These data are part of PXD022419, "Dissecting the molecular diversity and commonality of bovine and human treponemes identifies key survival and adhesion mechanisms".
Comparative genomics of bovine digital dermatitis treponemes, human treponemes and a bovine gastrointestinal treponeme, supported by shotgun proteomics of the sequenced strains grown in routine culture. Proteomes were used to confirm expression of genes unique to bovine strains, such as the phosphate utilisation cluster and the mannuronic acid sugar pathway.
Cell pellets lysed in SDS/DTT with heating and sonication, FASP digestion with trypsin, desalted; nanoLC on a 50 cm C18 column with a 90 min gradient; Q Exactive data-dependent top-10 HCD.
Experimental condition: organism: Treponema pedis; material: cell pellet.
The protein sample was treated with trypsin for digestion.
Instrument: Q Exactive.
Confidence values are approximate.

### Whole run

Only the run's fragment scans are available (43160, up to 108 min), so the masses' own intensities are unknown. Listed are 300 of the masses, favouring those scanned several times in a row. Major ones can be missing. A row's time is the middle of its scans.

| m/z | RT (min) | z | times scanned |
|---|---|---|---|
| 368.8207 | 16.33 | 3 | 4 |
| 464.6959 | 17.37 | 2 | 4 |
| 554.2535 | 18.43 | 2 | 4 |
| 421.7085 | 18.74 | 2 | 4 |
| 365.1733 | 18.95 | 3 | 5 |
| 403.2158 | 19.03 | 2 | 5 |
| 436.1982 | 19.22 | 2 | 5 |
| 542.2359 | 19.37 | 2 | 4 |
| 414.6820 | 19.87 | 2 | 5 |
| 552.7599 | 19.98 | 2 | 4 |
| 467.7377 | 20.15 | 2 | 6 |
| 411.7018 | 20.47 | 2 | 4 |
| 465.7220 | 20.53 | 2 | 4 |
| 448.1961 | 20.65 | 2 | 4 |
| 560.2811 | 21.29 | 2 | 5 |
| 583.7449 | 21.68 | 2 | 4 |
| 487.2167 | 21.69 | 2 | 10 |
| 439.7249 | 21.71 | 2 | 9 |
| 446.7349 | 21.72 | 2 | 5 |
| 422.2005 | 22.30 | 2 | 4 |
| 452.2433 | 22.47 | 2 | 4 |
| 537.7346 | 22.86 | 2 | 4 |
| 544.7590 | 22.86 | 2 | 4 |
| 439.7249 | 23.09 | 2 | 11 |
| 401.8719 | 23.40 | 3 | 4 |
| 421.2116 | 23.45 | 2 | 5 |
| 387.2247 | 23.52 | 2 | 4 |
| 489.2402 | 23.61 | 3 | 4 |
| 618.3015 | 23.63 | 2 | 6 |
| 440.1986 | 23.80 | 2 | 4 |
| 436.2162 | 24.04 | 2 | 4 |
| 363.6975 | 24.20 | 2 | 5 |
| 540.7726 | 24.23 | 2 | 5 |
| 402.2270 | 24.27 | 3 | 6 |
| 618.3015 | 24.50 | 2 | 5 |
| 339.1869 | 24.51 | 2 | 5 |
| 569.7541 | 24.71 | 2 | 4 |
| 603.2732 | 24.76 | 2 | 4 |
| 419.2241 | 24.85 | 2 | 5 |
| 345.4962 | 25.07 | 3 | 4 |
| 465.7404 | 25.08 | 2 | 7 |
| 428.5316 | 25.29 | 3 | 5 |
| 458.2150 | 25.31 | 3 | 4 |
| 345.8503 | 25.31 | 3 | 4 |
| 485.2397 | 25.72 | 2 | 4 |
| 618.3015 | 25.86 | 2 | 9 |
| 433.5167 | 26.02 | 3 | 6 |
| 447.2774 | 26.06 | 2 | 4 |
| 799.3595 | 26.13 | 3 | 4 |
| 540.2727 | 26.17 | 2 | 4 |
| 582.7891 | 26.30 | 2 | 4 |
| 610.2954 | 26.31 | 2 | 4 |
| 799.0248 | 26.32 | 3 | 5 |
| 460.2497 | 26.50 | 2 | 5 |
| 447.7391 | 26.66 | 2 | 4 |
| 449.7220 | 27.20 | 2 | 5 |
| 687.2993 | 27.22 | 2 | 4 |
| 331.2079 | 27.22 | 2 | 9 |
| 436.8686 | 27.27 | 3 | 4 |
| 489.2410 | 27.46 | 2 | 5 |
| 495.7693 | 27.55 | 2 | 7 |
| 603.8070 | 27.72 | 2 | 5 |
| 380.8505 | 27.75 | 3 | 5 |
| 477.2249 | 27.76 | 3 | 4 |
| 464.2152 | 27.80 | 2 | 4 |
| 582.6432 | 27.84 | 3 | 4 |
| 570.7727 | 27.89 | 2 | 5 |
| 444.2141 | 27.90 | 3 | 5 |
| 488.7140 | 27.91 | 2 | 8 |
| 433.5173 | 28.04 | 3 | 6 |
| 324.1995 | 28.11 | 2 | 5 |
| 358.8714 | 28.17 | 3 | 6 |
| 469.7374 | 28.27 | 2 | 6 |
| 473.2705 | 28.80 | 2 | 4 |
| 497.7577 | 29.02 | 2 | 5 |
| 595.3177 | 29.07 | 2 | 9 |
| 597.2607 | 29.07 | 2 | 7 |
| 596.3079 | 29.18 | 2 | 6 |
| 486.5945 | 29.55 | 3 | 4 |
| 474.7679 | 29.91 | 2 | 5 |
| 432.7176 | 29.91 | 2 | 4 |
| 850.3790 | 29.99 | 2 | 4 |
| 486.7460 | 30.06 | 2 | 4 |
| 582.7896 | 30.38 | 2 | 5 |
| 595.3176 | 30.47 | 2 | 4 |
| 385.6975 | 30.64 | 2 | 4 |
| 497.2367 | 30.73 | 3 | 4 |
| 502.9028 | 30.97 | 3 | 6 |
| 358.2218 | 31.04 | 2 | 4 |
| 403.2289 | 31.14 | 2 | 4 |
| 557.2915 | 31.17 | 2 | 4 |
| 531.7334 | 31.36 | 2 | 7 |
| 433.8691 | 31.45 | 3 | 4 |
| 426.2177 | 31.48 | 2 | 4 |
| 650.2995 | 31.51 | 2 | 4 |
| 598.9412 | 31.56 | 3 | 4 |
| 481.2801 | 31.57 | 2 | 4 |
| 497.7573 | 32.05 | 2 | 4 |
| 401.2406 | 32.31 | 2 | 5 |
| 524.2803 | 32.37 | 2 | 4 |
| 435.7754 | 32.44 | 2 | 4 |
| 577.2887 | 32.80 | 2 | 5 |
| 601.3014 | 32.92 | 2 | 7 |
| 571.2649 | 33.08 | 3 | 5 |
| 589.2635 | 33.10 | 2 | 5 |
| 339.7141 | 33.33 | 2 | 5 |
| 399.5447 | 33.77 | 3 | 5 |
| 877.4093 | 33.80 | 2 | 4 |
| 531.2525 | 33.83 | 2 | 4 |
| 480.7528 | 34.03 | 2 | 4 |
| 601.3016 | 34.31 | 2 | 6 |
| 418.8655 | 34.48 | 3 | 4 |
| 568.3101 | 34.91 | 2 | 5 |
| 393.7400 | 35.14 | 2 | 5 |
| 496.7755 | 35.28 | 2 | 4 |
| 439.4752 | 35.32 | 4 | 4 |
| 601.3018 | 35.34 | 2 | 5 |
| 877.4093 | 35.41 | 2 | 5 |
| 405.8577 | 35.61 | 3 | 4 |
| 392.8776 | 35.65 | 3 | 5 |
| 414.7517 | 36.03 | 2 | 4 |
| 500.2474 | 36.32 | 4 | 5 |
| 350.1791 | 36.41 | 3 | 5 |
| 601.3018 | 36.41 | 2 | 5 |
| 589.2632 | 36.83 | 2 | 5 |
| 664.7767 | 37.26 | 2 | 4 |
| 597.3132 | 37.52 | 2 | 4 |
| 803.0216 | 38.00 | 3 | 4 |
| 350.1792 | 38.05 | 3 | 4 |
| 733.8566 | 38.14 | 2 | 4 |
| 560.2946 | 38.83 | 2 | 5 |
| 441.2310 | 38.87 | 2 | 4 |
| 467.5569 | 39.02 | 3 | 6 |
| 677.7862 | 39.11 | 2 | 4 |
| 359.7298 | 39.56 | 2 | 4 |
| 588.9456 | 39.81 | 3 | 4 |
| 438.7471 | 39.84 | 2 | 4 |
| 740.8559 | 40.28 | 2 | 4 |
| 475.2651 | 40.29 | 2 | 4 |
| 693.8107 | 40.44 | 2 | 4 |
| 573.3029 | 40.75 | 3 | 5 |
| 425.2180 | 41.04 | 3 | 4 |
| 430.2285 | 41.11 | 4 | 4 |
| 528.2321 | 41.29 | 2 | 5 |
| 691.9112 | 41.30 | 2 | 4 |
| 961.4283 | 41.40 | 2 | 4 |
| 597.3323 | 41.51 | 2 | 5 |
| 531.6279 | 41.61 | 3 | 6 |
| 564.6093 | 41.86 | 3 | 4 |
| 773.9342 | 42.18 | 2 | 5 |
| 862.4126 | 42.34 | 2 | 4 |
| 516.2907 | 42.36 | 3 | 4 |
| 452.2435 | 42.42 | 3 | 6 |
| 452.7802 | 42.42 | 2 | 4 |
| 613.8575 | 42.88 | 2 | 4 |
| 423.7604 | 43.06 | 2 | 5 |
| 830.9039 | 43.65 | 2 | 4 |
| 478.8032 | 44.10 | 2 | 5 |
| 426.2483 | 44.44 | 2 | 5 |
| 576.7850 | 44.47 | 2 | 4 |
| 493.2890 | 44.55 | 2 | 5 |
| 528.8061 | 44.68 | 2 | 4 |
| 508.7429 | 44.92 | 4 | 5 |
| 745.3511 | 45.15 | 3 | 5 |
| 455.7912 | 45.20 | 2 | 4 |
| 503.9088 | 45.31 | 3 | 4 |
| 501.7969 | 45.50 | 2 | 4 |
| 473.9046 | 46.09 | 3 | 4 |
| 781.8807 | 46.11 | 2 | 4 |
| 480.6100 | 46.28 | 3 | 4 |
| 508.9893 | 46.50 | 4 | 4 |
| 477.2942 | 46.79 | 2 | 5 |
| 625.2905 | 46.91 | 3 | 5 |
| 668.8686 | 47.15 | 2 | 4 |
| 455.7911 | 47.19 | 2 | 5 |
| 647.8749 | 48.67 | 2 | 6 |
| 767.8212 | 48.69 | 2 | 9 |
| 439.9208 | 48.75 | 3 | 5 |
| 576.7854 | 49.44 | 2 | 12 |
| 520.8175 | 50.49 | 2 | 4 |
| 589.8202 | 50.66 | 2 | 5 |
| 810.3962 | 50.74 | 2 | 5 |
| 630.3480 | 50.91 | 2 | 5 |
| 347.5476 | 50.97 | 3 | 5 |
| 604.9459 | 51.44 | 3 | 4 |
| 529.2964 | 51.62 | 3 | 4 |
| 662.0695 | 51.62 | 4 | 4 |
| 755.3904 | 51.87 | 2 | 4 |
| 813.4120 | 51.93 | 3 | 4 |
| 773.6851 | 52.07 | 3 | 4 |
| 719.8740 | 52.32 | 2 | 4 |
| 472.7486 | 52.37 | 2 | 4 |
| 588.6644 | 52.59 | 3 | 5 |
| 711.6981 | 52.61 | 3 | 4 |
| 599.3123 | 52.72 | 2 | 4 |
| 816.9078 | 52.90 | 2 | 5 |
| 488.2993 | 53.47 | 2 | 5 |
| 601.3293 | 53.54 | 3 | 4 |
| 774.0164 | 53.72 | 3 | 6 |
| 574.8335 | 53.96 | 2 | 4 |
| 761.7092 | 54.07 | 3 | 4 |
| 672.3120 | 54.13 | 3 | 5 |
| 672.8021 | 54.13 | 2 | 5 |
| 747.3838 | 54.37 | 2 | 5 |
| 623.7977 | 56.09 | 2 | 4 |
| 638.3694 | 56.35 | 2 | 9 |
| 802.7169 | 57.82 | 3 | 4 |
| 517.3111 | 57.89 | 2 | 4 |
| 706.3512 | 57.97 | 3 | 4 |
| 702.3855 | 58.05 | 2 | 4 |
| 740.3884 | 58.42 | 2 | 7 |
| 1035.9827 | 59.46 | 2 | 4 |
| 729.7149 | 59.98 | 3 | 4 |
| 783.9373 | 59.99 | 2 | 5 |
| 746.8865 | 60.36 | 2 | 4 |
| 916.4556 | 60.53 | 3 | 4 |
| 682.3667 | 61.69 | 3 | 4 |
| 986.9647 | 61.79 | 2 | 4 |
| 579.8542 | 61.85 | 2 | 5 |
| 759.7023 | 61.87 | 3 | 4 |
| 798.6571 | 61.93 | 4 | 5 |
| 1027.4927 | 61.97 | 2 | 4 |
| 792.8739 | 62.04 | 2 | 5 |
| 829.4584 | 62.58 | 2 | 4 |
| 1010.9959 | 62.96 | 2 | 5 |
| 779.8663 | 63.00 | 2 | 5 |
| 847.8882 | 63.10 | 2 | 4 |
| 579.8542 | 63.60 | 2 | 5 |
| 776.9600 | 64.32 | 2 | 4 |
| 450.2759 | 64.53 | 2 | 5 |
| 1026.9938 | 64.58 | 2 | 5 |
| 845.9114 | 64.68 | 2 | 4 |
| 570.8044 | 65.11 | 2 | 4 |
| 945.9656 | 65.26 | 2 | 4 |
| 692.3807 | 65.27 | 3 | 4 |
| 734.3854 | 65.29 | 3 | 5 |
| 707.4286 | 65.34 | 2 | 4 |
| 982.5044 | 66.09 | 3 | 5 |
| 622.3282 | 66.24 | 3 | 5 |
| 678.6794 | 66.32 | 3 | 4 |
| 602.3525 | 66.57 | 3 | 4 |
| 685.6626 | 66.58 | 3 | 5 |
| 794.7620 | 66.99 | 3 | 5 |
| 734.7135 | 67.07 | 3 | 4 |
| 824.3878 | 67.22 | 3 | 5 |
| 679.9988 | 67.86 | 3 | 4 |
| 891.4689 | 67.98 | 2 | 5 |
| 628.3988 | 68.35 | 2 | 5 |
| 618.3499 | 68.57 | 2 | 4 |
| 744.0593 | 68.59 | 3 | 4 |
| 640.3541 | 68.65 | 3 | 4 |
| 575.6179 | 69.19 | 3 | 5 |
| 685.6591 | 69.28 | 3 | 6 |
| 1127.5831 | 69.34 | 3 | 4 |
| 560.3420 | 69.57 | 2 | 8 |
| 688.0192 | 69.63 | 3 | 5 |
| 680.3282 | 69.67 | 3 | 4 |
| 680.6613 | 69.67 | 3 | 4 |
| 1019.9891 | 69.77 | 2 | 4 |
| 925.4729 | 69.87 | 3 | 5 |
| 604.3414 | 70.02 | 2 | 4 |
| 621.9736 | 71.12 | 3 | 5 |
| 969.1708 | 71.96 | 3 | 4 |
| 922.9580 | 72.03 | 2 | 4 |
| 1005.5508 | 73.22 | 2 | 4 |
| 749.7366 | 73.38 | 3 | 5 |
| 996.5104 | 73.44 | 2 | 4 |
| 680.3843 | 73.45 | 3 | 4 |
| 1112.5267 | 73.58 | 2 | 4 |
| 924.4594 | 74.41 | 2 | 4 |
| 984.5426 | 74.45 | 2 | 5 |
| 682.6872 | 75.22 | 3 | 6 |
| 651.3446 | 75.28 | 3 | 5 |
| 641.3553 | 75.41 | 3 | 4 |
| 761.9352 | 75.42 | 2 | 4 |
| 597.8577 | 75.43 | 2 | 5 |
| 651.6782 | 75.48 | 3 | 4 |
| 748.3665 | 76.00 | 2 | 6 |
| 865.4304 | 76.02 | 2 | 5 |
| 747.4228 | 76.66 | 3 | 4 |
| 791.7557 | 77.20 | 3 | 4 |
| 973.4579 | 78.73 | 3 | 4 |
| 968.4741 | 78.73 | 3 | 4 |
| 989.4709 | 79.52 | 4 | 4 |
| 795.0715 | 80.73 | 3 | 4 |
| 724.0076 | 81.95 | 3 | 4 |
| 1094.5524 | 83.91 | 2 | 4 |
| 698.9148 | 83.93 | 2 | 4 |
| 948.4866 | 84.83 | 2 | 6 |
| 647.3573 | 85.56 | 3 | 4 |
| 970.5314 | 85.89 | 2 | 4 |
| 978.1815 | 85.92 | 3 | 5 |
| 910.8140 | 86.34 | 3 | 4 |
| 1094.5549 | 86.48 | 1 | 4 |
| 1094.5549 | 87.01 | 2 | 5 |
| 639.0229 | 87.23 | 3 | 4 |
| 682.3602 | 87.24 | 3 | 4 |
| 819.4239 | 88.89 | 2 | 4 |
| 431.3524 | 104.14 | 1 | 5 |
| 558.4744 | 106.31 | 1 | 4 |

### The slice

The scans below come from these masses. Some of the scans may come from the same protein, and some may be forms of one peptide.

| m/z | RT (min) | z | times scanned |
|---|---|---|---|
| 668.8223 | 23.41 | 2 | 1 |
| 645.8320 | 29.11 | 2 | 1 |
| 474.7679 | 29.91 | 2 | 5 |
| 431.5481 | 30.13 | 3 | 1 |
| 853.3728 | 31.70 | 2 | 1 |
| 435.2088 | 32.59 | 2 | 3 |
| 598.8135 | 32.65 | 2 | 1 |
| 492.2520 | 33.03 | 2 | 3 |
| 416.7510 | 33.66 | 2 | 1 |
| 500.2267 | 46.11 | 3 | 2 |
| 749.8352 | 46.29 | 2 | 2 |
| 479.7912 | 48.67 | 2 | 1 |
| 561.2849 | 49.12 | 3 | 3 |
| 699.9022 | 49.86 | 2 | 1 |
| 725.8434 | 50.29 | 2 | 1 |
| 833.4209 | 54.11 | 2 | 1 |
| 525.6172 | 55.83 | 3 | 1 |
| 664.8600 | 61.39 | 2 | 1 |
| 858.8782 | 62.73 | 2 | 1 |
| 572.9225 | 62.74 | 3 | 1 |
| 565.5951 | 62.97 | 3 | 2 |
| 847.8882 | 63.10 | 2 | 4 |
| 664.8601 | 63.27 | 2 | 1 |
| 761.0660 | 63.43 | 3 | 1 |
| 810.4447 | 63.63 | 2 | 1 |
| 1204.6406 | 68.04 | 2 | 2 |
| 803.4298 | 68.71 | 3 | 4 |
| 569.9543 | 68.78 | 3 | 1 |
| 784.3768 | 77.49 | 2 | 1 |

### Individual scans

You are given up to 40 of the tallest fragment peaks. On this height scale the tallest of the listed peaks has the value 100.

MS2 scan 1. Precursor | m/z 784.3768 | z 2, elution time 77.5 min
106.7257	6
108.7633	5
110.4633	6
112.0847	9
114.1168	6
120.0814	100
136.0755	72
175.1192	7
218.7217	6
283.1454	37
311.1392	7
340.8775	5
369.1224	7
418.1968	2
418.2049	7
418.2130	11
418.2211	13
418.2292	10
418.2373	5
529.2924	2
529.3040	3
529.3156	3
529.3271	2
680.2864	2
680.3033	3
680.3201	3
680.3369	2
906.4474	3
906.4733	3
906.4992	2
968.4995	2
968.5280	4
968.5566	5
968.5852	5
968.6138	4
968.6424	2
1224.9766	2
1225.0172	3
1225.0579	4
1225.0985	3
Annotated peaks:
  120.0814 Imm-F
  136.0755 Imm-Y
  283.1454 a2
  418.2211 y3
  175.1192 y1
  311.1392 b2
  680.3201 y5
Rank 1: YFMGYLLFDGWR
Est. probability: 90%

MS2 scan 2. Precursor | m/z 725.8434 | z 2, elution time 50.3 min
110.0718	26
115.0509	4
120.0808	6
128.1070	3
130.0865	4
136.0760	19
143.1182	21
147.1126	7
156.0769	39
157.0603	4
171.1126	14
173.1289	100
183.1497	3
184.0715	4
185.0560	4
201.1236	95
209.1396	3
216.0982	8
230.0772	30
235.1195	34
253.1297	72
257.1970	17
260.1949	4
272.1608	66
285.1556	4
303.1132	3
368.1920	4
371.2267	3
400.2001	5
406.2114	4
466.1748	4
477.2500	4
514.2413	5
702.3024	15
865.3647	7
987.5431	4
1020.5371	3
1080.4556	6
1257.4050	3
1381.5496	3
Annotated peaks:
  173.1289 a2
  201.1236 b2
  253.1297 y2
  272.1608 b3
  156.0769 y1
  235.1195 y2-H2O
  110.0718 Imm-H
  143.1182 internal AV-CO
  136.0760 Imm-Y
  702.3024 y6
  171.1126 internal AV
  216.0982 internal NT
  865.3647 y7
  120.0808 Imm-F
  1080.4556 y9
  400.2001 y3
  514.2413 y4
  285.1556 internal AVN
  466.1748 internal YGMN
  371.2267 b4
  303.1132 internal GMN
Rank 1: SIAVNTYGMNFPH
Est. probability: 99%

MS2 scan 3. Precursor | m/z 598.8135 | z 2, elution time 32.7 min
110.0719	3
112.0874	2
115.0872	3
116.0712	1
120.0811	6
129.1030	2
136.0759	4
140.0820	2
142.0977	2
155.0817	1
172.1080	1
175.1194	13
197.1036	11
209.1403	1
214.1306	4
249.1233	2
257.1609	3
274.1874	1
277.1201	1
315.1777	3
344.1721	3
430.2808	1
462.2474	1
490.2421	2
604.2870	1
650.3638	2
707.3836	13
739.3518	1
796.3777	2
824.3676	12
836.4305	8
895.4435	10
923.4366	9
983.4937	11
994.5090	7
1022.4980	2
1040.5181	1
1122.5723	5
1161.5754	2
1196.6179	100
Annotated peaks:
  1196.6179 p
  707.3836 y7
  175.1194 y1
  824.3676 b8
  983.4937 y9
  197.1036 b2-NH3
  895.4435 a9
  923.4366 b9
  836.4305 y8
  994.5090 a10
  120.0811 Imm-F
  1122.5723 y10-NH3
  136.0759 Imm-Y
  214.1306 b2
  257.1609 y2-NH3
  344.1721 b3-NH3
  1022.4980 b10
  490.2421 b4
  650.3638 y6
  112.0874 Imm-R-NH3
  796.3777 a8
  249.1233 internal FE-CO
  604.2870 b6
  430.2808 y4
  462.2474 a4
  277.1201 internal FE
  274.1874 y2
Rank 1: GRFEGGYGVVR
Est. probability: 99%

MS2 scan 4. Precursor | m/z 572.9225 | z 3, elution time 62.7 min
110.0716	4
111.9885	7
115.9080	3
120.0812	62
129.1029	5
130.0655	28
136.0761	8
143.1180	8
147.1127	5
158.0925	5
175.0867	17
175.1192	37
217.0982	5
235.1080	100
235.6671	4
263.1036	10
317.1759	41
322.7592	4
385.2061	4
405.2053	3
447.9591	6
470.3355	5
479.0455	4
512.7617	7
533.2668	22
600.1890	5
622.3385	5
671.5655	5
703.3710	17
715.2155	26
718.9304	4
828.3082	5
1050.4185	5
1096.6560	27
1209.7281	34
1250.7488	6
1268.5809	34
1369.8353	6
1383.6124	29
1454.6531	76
Annotated peaks:
  235.1080 a2
  1454.6531 y12
  120.0812 Imm-F
  175.1192 y1
  1268.5809 y10
  1383.6124 y11
  715.2155 b6
  533.2668 y4
  703.3710 y6
  263.1036 b2
  828.3082 b7
  600.1890 b5
  158.0925 y1-NH3
  405.2053 y3
Rank 1: DFADEDIWGIQTER with a sodium ion in place of a proton (+21.982 Da) (unlocalised)
Est. probability: 90%

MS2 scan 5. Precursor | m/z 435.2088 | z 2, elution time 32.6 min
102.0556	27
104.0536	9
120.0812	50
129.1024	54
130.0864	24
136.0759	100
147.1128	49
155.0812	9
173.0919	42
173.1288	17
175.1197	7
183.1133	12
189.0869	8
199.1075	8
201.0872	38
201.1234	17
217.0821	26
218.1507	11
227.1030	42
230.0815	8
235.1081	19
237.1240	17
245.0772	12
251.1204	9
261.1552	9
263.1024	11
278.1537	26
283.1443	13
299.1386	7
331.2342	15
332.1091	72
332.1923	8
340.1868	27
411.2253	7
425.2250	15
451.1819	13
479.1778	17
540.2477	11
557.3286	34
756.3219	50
Annotated peaks:
  332.1091 internal SED
  129.1024 y1-H2O
  120.0812 Imm-F
  756.3219 y6
  147.1128 y1
  102.0556 Imm-E
  278.1537 y2
  130.0864 y1-NH3
  479.1778 internal SEDF
  201.1234 b2
  173.1288 a2
  425.2250 y3
  183.1133 b2-H2O
  540.2477 y4
  104.0536 Imm-M
Rank 1: ISEDFMK
Est. probability: 99%

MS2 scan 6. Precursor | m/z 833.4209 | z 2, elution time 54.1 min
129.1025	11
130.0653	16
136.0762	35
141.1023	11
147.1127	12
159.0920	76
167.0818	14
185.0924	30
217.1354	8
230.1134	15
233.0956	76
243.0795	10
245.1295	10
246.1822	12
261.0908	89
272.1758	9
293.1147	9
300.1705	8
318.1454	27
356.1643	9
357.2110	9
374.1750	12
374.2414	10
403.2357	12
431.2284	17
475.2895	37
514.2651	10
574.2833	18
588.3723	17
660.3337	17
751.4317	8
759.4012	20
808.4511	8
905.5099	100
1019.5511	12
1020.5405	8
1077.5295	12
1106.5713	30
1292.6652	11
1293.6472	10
Annotated peaks:
  905.5099 y8
  261.0908 b2
  159.0920 Imm-W
  233.0956 a2
  475.2895 y4
  136.0762 Imm-Y
  1106.5713 y10
  318.1454 internal PGY
  660.3337 internal PGYITQ
  431.2284 internal PGYI
  588.3723 y5
  230.1134 internal TQ
  1019.5511 y9
  147.1127 y1
  374.1750 b3
  246.1822 y2
  129.1025 y1-H2O
  1292.6652 y11
  243.0795 b2-H2O
  374.2414 y3
  356.1643 b3-H2O
  272.1758 internal IW-CO
  357.2110 y3-NH3
  808.4511 y7
  751.4317 y6
  300.1705 internal IW
Rank 1: EMIWSNPGYITQVK
Est. probability: 99%

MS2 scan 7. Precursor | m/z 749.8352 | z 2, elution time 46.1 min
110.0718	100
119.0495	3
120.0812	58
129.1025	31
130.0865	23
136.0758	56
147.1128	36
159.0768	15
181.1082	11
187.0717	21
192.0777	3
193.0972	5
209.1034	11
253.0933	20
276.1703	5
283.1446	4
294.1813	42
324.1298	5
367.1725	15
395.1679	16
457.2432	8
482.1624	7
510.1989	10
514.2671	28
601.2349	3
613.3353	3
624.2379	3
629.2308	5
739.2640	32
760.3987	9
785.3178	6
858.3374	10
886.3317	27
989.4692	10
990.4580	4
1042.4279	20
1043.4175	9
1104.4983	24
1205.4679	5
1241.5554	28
Annotated peaks:
  110.0718 Imm-H
  120.0812 Imm-F
  136.0758 Imm-Y
  294.1813 y2
  147.1128 y1
  739.2640 b8
  129.1025 y1-H2O
  1241.5554 y11
  514.2671 y4
  886.3317 b9
  1104.4983 y10
  130.0865 y1-NH3
  187.0717 b2
  253.0933 internal HD
  1042.4279 b11
  395.1679 b4
  367.1725 a4
  159.0768 a2
  209.1034 internal AH
  181.1082 internal AH-CO
  858.3374 a9
  989.4692 y9
  510.1989 b5
  760.3987 y6
  457.2432 y3
  276.1703 y2-H2O
  324.1298 internal AHD
  624.2379 b7
  613.3353 y5
Rank 1: DAAHDGGDFVGYFK
Est. probability: 99%

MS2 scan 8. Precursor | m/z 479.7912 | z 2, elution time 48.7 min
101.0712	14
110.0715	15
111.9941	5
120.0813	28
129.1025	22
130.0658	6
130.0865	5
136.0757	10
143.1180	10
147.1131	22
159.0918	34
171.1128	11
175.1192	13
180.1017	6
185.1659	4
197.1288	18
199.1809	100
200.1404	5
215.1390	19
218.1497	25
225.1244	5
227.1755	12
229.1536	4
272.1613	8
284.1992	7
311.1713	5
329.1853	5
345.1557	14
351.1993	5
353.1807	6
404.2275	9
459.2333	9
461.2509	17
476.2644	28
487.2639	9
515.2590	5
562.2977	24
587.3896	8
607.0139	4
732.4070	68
Annotated peaks:
  199.1809 a2
  732.4070 y7
  159.0918 Imm-W
  218.1497 y2
  562.2977 y5
  147.1131 y1
  129.1025 y1-H2O
  215.1390 internal IT
  197.1288 internal IT-H2O
  461.2509 y4
  345.1557 internal TGW
  227.1755 b2
  171.1128 internal IG
  143.1180 internal IG-CO
  404.2275 y3
  272.1613 internal GIT
  284.1992 b3
  130.0865 y1-NH3
  200.1404 y2-H2O
Rank 1: LIGITGWAK
Est. probability: 99%

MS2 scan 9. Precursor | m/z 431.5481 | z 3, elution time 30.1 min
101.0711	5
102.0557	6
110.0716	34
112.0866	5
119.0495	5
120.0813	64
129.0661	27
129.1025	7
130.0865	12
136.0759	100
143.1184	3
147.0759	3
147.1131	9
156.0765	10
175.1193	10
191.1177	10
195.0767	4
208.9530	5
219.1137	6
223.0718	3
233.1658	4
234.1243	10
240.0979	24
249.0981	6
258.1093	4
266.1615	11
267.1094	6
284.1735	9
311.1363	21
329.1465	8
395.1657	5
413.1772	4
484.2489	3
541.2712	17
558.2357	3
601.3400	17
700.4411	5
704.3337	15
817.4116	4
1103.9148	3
Annotated peaks:
  136.0759 Imm-Y
  120.0813 Imm-F
  110.0716 Imm-H
  129.0661 internal GA
  240.0979 b2-H2O
  311.1363 b3-H2O
  541.2712 y5
  704.3337 y6
  130.0865 y1-NH3
  266.1615 y2-H2O
  191.1177 internal AF-CO
  284.1735 y2
  147.1131 y1
  329.1465 b3
  129.1025 y1-H2O
  249.0981 internal EH-H2O
  219.1137 internal AF
  102.0557 a1
  267.1094 internal EH
  395.1657 internal GAEH
  101.0711 Imm-Q
  258.1093 b2
  817.4116 y7
  484.2489 y4
Rank 1: EQAFIYGAEHK
Est. probability: 99%

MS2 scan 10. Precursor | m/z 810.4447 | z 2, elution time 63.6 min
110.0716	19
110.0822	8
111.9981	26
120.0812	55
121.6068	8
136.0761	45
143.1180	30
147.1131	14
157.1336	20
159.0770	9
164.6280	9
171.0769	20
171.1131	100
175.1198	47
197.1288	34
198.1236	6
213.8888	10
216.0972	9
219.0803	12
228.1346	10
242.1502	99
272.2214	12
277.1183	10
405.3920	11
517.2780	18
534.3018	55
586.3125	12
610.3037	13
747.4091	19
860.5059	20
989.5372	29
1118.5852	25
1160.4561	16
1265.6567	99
Annotated peaks:
  171.1131 b2
  242.1502 b3
  1265.6567 y10
  120.0812 Imm-F
  534.3018 y4
  175.1198 y1
  136.0761 Imm-Y
  197.1288 internal VP
  143.1180 a2
  989.5372 y8
  1118.5852 y9
  860.5059 y7
  747.4091 y6
  517.2780 y4-NH3
  228.1346 internal LN
  277.1183 internal FE
Rank 1: VAAIFEELNVPYVR
Est. probability: 99%

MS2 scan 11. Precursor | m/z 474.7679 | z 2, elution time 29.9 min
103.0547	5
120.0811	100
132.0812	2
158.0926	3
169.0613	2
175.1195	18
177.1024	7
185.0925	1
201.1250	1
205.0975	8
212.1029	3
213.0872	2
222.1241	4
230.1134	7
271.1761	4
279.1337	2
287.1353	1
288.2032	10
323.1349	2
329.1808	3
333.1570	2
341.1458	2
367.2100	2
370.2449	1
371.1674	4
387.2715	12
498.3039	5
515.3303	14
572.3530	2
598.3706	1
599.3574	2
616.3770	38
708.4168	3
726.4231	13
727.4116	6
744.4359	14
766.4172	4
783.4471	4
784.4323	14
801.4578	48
Annotated peaks:
  120.0811 Imm-F
  801.4578 y7
  616.3770 y5
  175.1195 y1
  515.3303 y4
  784.4323 y7-NH3
  744.4359 y6
  726.4231 y6-H2O
  387.2715 y3
  288.2032 y2
  205.0975 b2
  177.1024 a2
  230.1134 internal QT
  727.4116 y6-NH3
  498.3039 y4-NH3
  271.1761 y2-NH3
  783.4471 y7-H2O
  329.1808 internal TQV
  158.0926 y1-NH3
  212.1029 internal QT-H2O
  333.1570 b3
  599.3574 y5-NH3
  370.2449 y3-NH3
  598.3706 y5-H2O
  287.1353 internal GQT
Rank 1: FGQTQVLR
Est. probability: 99%

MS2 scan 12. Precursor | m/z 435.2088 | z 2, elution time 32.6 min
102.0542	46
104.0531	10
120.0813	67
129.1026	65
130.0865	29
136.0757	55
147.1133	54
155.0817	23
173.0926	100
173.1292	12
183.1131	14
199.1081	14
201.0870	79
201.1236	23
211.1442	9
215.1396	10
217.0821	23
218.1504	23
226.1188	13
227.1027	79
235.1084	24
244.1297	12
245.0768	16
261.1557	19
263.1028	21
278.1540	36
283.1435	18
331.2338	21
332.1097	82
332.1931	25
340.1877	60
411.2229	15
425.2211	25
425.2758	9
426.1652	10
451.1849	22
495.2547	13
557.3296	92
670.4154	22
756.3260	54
The same precursor as scan 5 and at about the same time. Recurring here: scan 5's b2, y1, y2, y3 and y6.
Annotated peaks:
  332.1097 internal SED
  120.0813 Imm-F
  129.1026 y1-H2O
  147.1133 y1
  756.3260 y6
  102.0542 Imm-E
  278.1540 y2
  130.0865 y1-NH3
  425.2211 y3
  201.1236 b2
  183.1131 b2-H2O
  173.1292 a2
  104.0531 Imm-M
Rank 1: ISEDFMK
Est. probability: 99%
Looks chimeric with: AELPEIAK [z=2] - b2 201.0870, y2 218.1504, y3 331.2338, b4 411.2229, y5 557.3296, y6 670.4154

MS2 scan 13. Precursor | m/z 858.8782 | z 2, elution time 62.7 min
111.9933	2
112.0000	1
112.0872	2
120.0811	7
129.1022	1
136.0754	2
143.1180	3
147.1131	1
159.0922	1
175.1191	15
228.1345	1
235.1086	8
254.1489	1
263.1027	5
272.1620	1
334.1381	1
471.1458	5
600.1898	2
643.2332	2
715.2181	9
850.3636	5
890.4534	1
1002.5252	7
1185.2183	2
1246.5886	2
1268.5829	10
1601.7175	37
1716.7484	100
Same neutral mass as scan 4, in a different charge state and at about the same time. A modification may sit on another residue here, which would move the fragments between the two sites. The peaks in common include scan 4's b2, b5, b6 and y1.
Annotated peaks:
  1716.7484 p
  1601.7175 y13
  175.1191 y1
  715.2181 b6
  235.1086 a2
  1002.5252 y8
  120.0811 Imm-F
  471.1458 b4
  263.1027 b2
  850.3636 p-NH3++
  600.1898 b5
  112.0872 Imm-R-NH3
  1246.5886 y10
  334.1381 b3
  159.0922 Imm-W
Rank 1: DFADEDIWGIQTER and a sodium ion in place of a proton (+21.982 Da), position not fixed by the fragments
Est. probability: 90%

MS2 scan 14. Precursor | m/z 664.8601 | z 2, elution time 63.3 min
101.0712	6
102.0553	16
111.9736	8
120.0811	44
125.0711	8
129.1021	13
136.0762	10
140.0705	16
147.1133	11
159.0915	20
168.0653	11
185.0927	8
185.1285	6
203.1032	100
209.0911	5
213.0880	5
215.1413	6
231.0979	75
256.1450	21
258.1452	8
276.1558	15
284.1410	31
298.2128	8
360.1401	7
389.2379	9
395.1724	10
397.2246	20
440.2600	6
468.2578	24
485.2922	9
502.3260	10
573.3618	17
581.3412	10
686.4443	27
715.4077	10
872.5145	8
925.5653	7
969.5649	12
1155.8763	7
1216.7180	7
Annotated peaks:
  203.1032 a2
  231.0979 b2
  284.1410 internal PW
  686.4443 y6
  468.2578 internal PWIA
  256.1450 internal PW-CO
  397.2246 internal PWI
  159.0915 Imm-W
  573.3618 y5
  102.0553 Imm-E
  276.1558 y2
  129.1021 y1-H2O
  147.1133 y1
  581.3412 internal PWIAL
  502.3260 y4
  389.2379 y3
  485.2922 y8++
  298.2128 internal IAL
  872.5145 y7
  258.1452 y2-H2O
  360.1401 b3
  185.1285 internal IA
  213.0880 b2-H2O
Rank 1: TEEPWIALIEK
Est. probability: 99%

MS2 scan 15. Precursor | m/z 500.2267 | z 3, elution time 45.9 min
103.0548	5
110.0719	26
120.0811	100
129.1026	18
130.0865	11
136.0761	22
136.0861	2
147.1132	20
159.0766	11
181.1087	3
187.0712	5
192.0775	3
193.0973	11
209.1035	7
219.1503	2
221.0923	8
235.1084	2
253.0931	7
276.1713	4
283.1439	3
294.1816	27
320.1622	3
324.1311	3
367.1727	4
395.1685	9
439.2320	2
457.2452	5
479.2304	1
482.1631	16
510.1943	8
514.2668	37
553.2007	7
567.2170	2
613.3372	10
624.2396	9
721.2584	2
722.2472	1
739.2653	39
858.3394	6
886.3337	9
The same neutral mass as scan 7, at another charge and at about the same time. The peaks in common include scan 7's b7, b8, b9, y1, y2, y3, y4 and y5.
Annotated peaks:
  120.0811 Imm-F
  739.2653 b8
  514.2668 y4
  294.1816 y2
  110.0719 Imm-H
  136.0761 Imm-Y
  147.1132 y1
  129.1026 y1-H2O
  193.0973 internal GY-CO
  159.0766 a2
  130.0865 y1-NH3
  613.3372 y5
  886.3337 b9
  624.2396 b7
  395.1685 b4
  510.1943 b5
  221.0923 internal GY
  253.0931 internal HD
  209.1035 internal AH
  858.3394 a9
  457.2452 y3
  187.0712 b2
  367.1727 a4
  276.1713 y2-H2O
  181.1087 internal AH-CO
  320.1622 internal VGY
  324.1311 internal AHD
  439.2320 y3-H2O
  721.2584 b8-H2O
  567.2170 b6
Rank 1: DAAHDGGDFVGYFK
Est. probability: 99%

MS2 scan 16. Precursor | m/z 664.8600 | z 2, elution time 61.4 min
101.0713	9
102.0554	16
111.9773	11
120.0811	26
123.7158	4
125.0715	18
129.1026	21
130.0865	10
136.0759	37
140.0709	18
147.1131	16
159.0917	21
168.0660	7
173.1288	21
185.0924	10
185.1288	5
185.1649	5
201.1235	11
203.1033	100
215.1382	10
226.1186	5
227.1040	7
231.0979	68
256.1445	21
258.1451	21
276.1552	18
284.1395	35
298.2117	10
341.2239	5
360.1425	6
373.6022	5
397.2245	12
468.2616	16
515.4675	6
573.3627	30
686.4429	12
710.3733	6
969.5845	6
The same precursor as scan 14, but 2 min earlier. The peaks in common include scan 14's b2, b3, y1, y2, y5 and y6.
Annotated peaks:
  203.1033 a2
  231.0979 b2
  284.1395 internal PW
  573.3627 y5
  256.1445 internal PW-CO
  129.1026 y1-H2O
  258.1451 y2-H2O
  159.0917 Imm-W
  276.1552 y2
  102.0554 Imm-E
  468.2616 internal PWIA
  147.1131 y1
  397.2245 internal PWI
  686.4429 y6
  298.2117 internal IAL
  130.0865 y1-NH3
  227.1040 internal EP
  969.5845 y8
  360.1425 b3
  185.1288 internal IA
Rank 1: TEEPWIALIEK
Est. probability: 99%

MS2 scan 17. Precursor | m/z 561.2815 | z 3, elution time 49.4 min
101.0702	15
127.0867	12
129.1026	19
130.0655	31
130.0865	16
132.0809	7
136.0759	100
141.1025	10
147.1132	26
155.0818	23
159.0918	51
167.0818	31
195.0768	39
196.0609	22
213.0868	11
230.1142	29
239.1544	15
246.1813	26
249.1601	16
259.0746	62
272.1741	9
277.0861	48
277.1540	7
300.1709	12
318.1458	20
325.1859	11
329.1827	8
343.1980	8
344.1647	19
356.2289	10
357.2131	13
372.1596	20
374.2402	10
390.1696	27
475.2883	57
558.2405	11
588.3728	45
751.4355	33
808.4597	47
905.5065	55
Relative to scan 6, this peptide measures about 16.00 Da heavier. Shared peaks include that scan's y1, y2, y3, y4, y5, y6, y7 and y8. Shifted by that mass: scan 6's b2 to 277.0861, b3 to 390.1696.
Annotated peaks:
  136.0759 Imm-Y
  259.0746 b2-H2O
  475.2883 y4
  905.5065 y8
  159.0918 Imm-W
  277.0861 b2
  808.4597 y7
  588.3728 y5
  751.4355 y6
  230.1142 internal TQ
  390.1696 b3
  246.1813 y2
  147.1132 y1
  155.0818 internal PG
  372.1596 b3-H2O
  318.1458 internal PGY
  129.1026 y1-H2O
  249.1601 internal YI-CO
  130.0865 y1-NH3
  101.0702 Imm-Q
  357.2131 y3-NH3
  127.0867 internal PG-CO
  300.1709 internal IW
  558.2405 b4-H2O
  325.1859 internal ITQ-H2O
  213.0868 b2-CH4SO
  374.2402 y3
  356.2289 y3-H2O
  272.1741 internal IW-CO
  343.1980 internal ITQ
  329.1827 internal TQV
  277.1540 internal YI
Rank 1: EM(ox)IWSNPGYITQVK
Est. probability: 99%

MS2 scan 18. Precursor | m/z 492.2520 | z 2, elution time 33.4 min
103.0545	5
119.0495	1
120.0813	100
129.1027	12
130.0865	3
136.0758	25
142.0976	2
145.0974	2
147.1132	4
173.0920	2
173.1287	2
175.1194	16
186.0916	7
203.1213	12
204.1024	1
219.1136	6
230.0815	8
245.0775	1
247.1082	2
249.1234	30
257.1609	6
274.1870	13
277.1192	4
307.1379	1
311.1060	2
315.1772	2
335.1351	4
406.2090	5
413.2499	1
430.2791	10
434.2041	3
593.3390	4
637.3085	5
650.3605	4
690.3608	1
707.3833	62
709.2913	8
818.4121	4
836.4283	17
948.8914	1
Against scan 3, this peptide measures about 213.12 Da lighter. Shared peaks include that scan's y1, y2, y4, y6, y7 and y8. Shifted by that mass: scan 3's b4 to 277.1192 (b2 here).
Annotated peaks:
  120.0813 Imm-F
  707.3833 y7
  249.1234 a2
  136.0758 Imm-Y
  836.4283 y8
  175.1194 y1
  274.1870 y2
  430.2791 y4
  257.1609 y2-NH3
  335.1351 internal GGYG
  277.1192 b2
  650.3605 y6
  818.4121 y8-H2O
  593.3390 y5
  690.3608 y7-NH3
  413.2499 y4-NH3
Rank 1: FEGGYGVVR
Est. probability: 99%

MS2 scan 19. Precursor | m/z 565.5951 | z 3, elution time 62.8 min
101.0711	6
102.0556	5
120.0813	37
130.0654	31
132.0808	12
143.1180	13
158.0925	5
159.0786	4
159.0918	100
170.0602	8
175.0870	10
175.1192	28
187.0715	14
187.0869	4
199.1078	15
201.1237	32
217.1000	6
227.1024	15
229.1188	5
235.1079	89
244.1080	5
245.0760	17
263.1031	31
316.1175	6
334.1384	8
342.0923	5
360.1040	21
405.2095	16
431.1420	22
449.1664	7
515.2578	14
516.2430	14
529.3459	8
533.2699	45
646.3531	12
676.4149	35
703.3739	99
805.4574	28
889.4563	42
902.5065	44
Against scan 13, this peptide measures about 21.98 Da lighter. Recurring here: scan 13's b2, b3 and y1. Moved by the same mass: scan 13's b4 to 449.1664.
Annotated peaks:
  159.0918 Imm-W
  703.3739 y6
  235.1079 a2
  533.2699 y4
  889.4563 y7
  120.0813 Imm-F
  263.1031 b2
  175.1192 y1
  431.1420 internal ADED
  360.1040 internal DED
  245.0760 internal DE
  405.2095 y3
  187.0715 internal AD
  515.2578 y4-H2O
  516.2430 y4-NH3
  646.3531 y5
  334.1384 b3
  449.1664 b4
  101.0711 Imm-Q
  102.0556 Imm-E
  158.0925 y1-NH3
  244.1080 internal WG
  342.0923 internal DED-H2O
Rank 1: DFADEDIWGIQTER
Est. probability: 99%
Looks chimeric with: DIPEFLQLR [z=2] - b2 229.1188, y4 529.3459, y5 676.4149, y6 805.4574, y7 902.5065

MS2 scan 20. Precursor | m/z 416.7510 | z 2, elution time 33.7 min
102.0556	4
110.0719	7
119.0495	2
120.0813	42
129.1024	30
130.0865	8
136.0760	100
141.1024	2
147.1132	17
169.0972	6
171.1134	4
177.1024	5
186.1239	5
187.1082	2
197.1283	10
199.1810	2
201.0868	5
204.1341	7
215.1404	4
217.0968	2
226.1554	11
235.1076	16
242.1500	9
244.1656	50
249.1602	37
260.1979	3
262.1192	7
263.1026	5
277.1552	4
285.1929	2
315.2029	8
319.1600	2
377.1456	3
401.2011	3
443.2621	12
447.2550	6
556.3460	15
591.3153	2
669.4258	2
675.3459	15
Annotated peaks:
  136.0760 Imm-Y
  244.1656 y2
  249.1602 a2
  129.1024 y1-H2O
  147.1132 y1
  556.3460 y6
  443.2621 y5
  226.1554 y2-H2O
  242.1500 internal LGA
  130.0865 y1-NH3
  315.2029 y3
  169.0972 internal AP
  277.1552 b2
  171.1134 internal LG
  669.4258 y7
  141.1024 internal AP-CO
Rank 1: YLLGAAPK
Est. probability: 99%

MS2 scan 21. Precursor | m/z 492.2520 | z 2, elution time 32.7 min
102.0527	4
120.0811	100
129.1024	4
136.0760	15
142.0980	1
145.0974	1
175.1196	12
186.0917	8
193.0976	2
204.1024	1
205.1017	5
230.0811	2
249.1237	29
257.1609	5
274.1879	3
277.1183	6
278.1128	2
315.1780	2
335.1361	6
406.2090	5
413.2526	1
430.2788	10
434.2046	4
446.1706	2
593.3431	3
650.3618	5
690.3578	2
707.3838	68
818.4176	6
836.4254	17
The same precursor as scan 18. The peaks in common include scan 18's b2, y1, y2, y4, y5, y6, y7 and y8.
Annotated peaks:
  120.0811 Imm-F
  707.3838 y7
  249.1237 a2
  836.4254 y8
  136.0760 Imm-Y
  175.1196 y1
  430.2788 y4
  818.4176 y8-H2O
  335.1361 internal GGYG
  277.1183 b2
  650.3618 y6
  257.1609 y2-NH3
  593.3431 y5
  274.1879 y2
  278.1128 internal GGY
  690.3578 y7-NH3
  413.2526 y4-NH3
Rank 1: FEGGYGVVR
Est. probability: 99%

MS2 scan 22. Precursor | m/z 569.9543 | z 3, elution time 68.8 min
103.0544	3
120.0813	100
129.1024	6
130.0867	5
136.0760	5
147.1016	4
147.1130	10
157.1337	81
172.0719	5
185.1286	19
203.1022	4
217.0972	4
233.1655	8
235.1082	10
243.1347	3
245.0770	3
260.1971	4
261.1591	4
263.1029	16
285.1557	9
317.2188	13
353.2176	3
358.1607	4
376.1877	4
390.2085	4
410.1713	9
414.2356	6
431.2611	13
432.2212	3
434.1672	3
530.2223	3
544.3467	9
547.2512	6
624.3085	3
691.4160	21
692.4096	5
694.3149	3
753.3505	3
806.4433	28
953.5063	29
Annotated peaks:
  136.0760 Imm-Y
  390.2085 y3
  243.1347 b2
  753.3505 y6
  624.3085 y5
Rank 1: LEIDELLEEAYSQR
Est. probability: 90%
Looks chimeric with: ALFDFLNGIK [z=2] - y1 147.1130, b2 185.1286, y2 260.1971, y3 317.2188, y4 431.2611, y5 544.3467, y6 691.4160, y7 806.4433, y8 953.5063

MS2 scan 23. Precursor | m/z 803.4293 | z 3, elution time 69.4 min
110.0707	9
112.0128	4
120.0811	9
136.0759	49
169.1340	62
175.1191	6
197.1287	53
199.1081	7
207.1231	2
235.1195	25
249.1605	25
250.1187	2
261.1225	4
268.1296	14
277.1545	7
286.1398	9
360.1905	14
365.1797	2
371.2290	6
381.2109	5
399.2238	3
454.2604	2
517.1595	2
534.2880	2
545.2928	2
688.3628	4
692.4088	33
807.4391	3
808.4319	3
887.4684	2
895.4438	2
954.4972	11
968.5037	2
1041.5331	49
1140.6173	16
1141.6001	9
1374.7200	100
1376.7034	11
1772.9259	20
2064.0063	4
Annotated peaks:
  1374.7200 y12
  169.1340 internal PV-CO
  197.1287 internal PV
  1041.5331 y9
  136.0759 Imm-Y
  692.4088 y6
  249.1605 a2
  235.1195 internal PH
  1772.9259 y16
  1140.6173 y10
  360.1905 internal YPV
  268.1296 internal PTS-H2O
  954.4972 y8
  286.1398 internal PTS
  110.0707 Imm-H
  120.0811 Imm-F
  277.1545 b2
  199.1081 internal PT
  175.1191 y1
  261.1225 internal YP
  399.2238 internal PTSL
  807.4391 y7
  968.5037 y17++
  207.1231 internal PH-CO
Rank 1: LYPVYPTSLPHVSFDGFLVTR
Est. probability: 99%

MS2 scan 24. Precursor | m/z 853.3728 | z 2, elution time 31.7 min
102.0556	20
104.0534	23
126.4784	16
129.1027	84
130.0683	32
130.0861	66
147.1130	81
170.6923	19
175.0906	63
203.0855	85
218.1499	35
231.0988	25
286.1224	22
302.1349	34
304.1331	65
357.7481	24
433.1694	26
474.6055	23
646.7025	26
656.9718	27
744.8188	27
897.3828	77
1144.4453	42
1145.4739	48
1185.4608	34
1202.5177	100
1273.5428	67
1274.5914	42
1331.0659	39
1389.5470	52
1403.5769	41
Annotated peaks:
  1202.5177 y12
  203.0855 b2
  147.1130 y1
  897.3828 y9
  1273.5428 y13
  130.0861 y1-NH3
  304.1331 b3
  175.0906 a2
  1144.4453 b11
  218.1499 y2
  433.1694 b4
  104.0534 Imm-M
  286.1224 b3-H2O
Rank 1: MATEAGFTPSEGSEAAK, carrying a sodium ion in place of a proton (+21.982 Da) at an undetermined site
Est. probability: 90%

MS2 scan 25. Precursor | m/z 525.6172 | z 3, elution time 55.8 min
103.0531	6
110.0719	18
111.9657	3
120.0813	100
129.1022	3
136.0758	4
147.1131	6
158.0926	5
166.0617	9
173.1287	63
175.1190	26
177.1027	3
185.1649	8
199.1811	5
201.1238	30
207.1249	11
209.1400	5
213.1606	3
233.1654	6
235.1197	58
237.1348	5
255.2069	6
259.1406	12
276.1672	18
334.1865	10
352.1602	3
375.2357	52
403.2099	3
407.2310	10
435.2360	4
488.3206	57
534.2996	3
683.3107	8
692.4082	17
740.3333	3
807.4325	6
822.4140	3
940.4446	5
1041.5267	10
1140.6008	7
Compared with scan 23, this peptide measures about 833.44 Da lighter. Shared peaks include that scan's y1, y6, y7, y9 and y10.
Annotated peaks:
  120.0813 Imm-F
  173.1287 a2
  235.1197 internal PH
  488.3206 y4
  375.2357 y3
  201.1238 b2
  175.1190 y1
  110.0719 Imm-H
  276.1672 y2
  692.4082 y6
  259.1406 y2-NH3
  207.1249 internal PH-CO
  1041.5267 y9
  334.1865 internal PHV
  185.1649 internal LV-CO
  683.3107 internal PHVSFD
  1140.6008 y10
  807.4325 y7
  158.0926 y1-NH3
  237.1348 internal HV
  940.4446 b9
  209.1400 internal HV-CO
  435.2360 b4
  213.1606 internal LV
  534.2996 b5
Rank 1: SLPHVSFDGFLVTR
Est. probability: 99%

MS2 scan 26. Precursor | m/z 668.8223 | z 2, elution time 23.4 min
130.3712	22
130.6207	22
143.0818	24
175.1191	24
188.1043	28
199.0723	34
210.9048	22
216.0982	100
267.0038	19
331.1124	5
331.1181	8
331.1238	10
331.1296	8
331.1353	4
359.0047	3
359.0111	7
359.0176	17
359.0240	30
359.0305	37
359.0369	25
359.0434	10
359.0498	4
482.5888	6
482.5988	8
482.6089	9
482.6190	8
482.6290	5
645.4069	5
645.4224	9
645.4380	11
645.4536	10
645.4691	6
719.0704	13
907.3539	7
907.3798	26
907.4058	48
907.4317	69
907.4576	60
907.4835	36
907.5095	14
Annotated peaks:
  216.0982 b2
  907.4576 y8
  199.0723 b2-NH3
  188.1043 a2
  175.1191 y1
  331.1238 b3
Rank 1: NTDVSTNESITR
Est. probability: 90%

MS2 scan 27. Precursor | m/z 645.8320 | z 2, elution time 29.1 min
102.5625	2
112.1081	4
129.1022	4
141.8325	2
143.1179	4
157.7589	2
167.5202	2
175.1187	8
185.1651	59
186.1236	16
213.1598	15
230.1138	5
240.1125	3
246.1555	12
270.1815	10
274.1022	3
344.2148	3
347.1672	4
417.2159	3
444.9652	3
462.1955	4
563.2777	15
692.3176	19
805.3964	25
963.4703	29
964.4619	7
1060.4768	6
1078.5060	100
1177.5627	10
Annotated peaks:
  1078.5060 y10
  185.1651 a2
  963.4703 y9
  805.3964 y7
  692.3176 y6
  563.2777 y5
  213.1598 b2
  246.1555 y2
  1177.5627 y11
  175.1187 y1
  1060.4768 y10-H2O
  274.1022 internal DGT
Rank 1: IVDGTIESETAR
Est. probability: 99%

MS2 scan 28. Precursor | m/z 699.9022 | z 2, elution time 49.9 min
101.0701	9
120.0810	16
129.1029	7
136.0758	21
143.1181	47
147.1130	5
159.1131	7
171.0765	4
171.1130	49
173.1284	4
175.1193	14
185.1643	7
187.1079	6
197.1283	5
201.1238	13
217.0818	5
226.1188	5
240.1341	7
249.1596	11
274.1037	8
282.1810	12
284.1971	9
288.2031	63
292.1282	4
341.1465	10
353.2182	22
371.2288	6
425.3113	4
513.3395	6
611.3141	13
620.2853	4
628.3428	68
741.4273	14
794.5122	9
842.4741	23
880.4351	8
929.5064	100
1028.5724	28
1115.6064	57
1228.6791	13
Annotated peaks:
  929.5064 y8
  628.3428 y5
  288.2031 y2
  1115.6064 y10
  171.1130 b2
  143.1181 a2
  1028.5724 y9
  842.4741 y7
  353.2182 b4-H2O
  741.4273 y6
  175.1193 y1
  611.3141 y5-NH3
  201.1238 internal LS
  341.1465 internal PQD
  101.0701 Imm-Q
  284.1971 b3
  159.1131 internal SV-CO
  371.2288 b4
  187.1079 internal SV
  226.1188 internal PQ
  173.1284 internal LS-CO
Rank 1: AVLSVSTLPQDLR
Est. probability: 99%

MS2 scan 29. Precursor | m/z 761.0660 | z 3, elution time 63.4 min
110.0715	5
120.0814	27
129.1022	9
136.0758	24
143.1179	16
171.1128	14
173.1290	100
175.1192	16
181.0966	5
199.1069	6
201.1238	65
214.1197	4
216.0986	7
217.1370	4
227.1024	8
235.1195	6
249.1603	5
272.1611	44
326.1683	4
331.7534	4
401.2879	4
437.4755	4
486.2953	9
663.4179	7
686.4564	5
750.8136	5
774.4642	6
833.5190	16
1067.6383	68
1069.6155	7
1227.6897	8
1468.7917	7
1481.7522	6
Annotated peaks:
  173.1290 a2
  1067.6383 y9
  201.1238 b2
  272.1611 b3
  120.0814 Imm-F
  136.0758 Imm-Y
  833.5190 y7
  175.1192 y1
  143.1179 internal AV-CO
  171.1128 internal AV
  663.4179 y5
  216.0986 internal NT
  235.1195 internal PH
  110.0715 Imm-H
  401.2879 y3
  214.1197 internal VN
Rank 1: SIAVNTYGM(ox)NFPHGLYVLIR
Est. probability: 45%
Not ruled out: SIAVNTYGM(ox)NFPHGLYVLLR (confidence 45%)

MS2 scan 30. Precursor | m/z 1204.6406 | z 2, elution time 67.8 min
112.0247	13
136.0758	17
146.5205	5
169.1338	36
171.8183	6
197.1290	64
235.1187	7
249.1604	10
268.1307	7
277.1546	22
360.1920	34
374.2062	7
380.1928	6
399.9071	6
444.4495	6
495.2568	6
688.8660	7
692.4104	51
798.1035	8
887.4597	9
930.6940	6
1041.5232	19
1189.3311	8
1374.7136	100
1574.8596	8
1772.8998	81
Same neutral mass as scan 23, at another charge, but 2 min earlier. Recurring here: that scan's b2, y6, y9, y12 and y16.
Annotated peaks:
  1374.7136 y12
  1772.8998 y16
  197.1290 internal PV
  692.4104 y6
  169.1338 internal PV-CO
  360.1920 internal YPV
  277.1546 b2
  1041.5232 y9
  136.0758 Imm-Y
  249.1604 a2
  887.4597 b16++
  1574.8596 y14
  235.1187 internal PH
  374.2062 b3
Rank 1: LYPVYPTSLPHVSFDGFLVTR
Est. probability: 90%

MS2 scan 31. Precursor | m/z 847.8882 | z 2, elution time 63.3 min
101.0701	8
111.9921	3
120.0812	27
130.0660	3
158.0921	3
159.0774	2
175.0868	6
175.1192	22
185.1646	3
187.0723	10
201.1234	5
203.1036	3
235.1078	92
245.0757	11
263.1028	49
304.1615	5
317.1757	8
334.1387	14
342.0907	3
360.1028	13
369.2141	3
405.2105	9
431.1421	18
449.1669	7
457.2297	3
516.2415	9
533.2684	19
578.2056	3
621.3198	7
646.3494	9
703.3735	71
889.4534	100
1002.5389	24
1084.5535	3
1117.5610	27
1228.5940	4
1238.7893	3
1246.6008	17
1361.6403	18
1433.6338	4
The same neutral mass as scan 19, at another charge and at about the same time. The peaks in common include scan 19's b3, b4, y1, y3, y4, y5, y6 and y7.
Annotated peaks:
  889.4534 y7
  235.1078 a2
  703.3735 y6
  263.1028 b2
  120.0812 Imm-F
  1117.5610 y9
  1002.5389 y8
  175.1192 y1
  533.2684 y4
  1361.6403 y11
  431.1421 internal ADED
  1246.6008 y10
  334.1387 b3
  360.1028 internal DED
  245.0757 internal DE
  187.0723 internal AD
  646.3494 y5
  405.2105 y3
  516.2415 y4-NH3
  101.0701 Imm-Q
  449.1669 b4
  304.1615 y2
  1228.5940 y10-H2O
  578.2056 b5
  342.0907 internal DED-H2O
  158.0921 y1-NH3
  159.0774 internal AD-CO
Rank 1: DFADEDIWGIQTER
Est. probability: 99%

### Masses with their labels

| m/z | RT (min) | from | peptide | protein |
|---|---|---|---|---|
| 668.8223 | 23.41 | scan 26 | NTDVSTNESITR | Lipoprotein (S6A8L0) |
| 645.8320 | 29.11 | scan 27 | IVDGTIESETAR | Lipoprotein (S6A8L0) |
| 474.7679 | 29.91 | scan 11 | FGQTQVLR | flaA |
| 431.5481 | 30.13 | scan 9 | EQAFIYGAEHK | thiI |
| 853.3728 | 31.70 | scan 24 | MATEAGFTPSEGSEAAK, carrying a sodium ion in place of a proton (+21.982 Da) at an undetermined site | flaA |
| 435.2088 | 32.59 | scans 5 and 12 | ISEDFMK | Lipoprotein (S6A8L0) |
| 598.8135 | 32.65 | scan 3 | GRFEGGYGVVR | flaA |
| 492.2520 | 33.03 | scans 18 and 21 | FEGGYGVVR | flaA |
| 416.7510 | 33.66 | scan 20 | YLLGAAPK | thiI |
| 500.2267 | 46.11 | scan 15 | DAAHDGGDFVGYFK | flaA |
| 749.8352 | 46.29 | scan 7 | DAAHDGGDFVGYFK | flaA |
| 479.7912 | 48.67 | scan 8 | LIGITGWAK | thiI |
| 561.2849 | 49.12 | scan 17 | EM(ox)IWSNPGYITQVK | flaA |
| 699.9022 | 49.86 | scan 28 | AVLSVSTLPQDLR | Lipoprotein (S6A8L0) |
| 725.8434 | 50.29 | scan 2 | SIAVNTYGMNFPH | flaA |
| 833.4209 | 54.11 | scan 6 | EMIWSNPGYITQVK | flaA |
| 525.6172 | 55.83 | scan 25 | SLPHVSFDGFLVTR | flaA |
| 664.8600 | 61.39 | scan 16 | TEEPWIALIEK | Lipoprotein (S6A8L0) |
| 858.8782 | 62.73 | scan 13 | DFADEDIWGIQTER with a sodium ion in place of a proton (+21.982 Da); the site is not settled | flaA |
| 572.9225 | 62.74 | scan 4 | DFADEDIWGIQTER and a sodium ion in place of a proton (+21.982 Da), position not fixed by the fragments | flaA |
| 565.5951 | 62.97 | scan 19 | DFADEDIWGIQTER | flaA |
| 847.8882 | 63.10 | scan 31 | DFADEDIWGIQTER | flaA |
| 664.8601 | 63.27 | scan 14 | TEEPWIALIEK | Lipoprotein (S6A8L0) |
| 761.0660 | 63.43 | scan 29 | SIAVNTYGM(ox)NFPHGLYVLIR (I or L uncertain) | flaA |
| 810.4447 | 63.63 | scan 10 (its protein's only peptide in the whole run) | VAAIFEELNVPYVR | Uridine phosphorylase (S5ZMJ5) (rests on one peptide) |
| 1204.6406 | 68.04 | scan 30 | LYPVYPTSLPHVSFDGFLVTR | flaA |
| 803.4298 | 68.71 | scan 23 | LYPVYPTSLPHVSFDGFLVTR | flaA |
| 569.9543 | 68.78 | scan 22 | LEIDELLEEAYSQR | thiI |
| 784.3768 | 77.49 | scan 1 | YFMGYLLFDGWR | flaA |

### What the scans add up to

- Scans 1, 2, 3, 4, 6, 7, 11, 13, 15, 17, 18, 19, 21, 23, 24, 25, 29, 30 and 31: 12 peptides of Flagellar filament outer layer protein (flaA, S6A3W7, Treponema pedis). These scans cover residues 167-177, 184-203, 212-237, 243-277, 293-306, 318-325 and 332-348 of its 359 residues.
- Scans 5, 12, 14, 16, 26, 27 and 28: 5 peptides of Lipoprotein (TPE_1519, S6A8L0, Treponema pedis). These scans cover residues 24-35, 61-71, 134-146, 231-242 and 247-253 of its 261 residues.
- Scans 8, 9, 20 and 22: 4 peptides of Probable tRNA sulfurtransferase (thiI, S5ZSG6, Treponema pedis). These scans cover residues 34-41, 68-76, 155-165 and 367-380 of its 387 residues.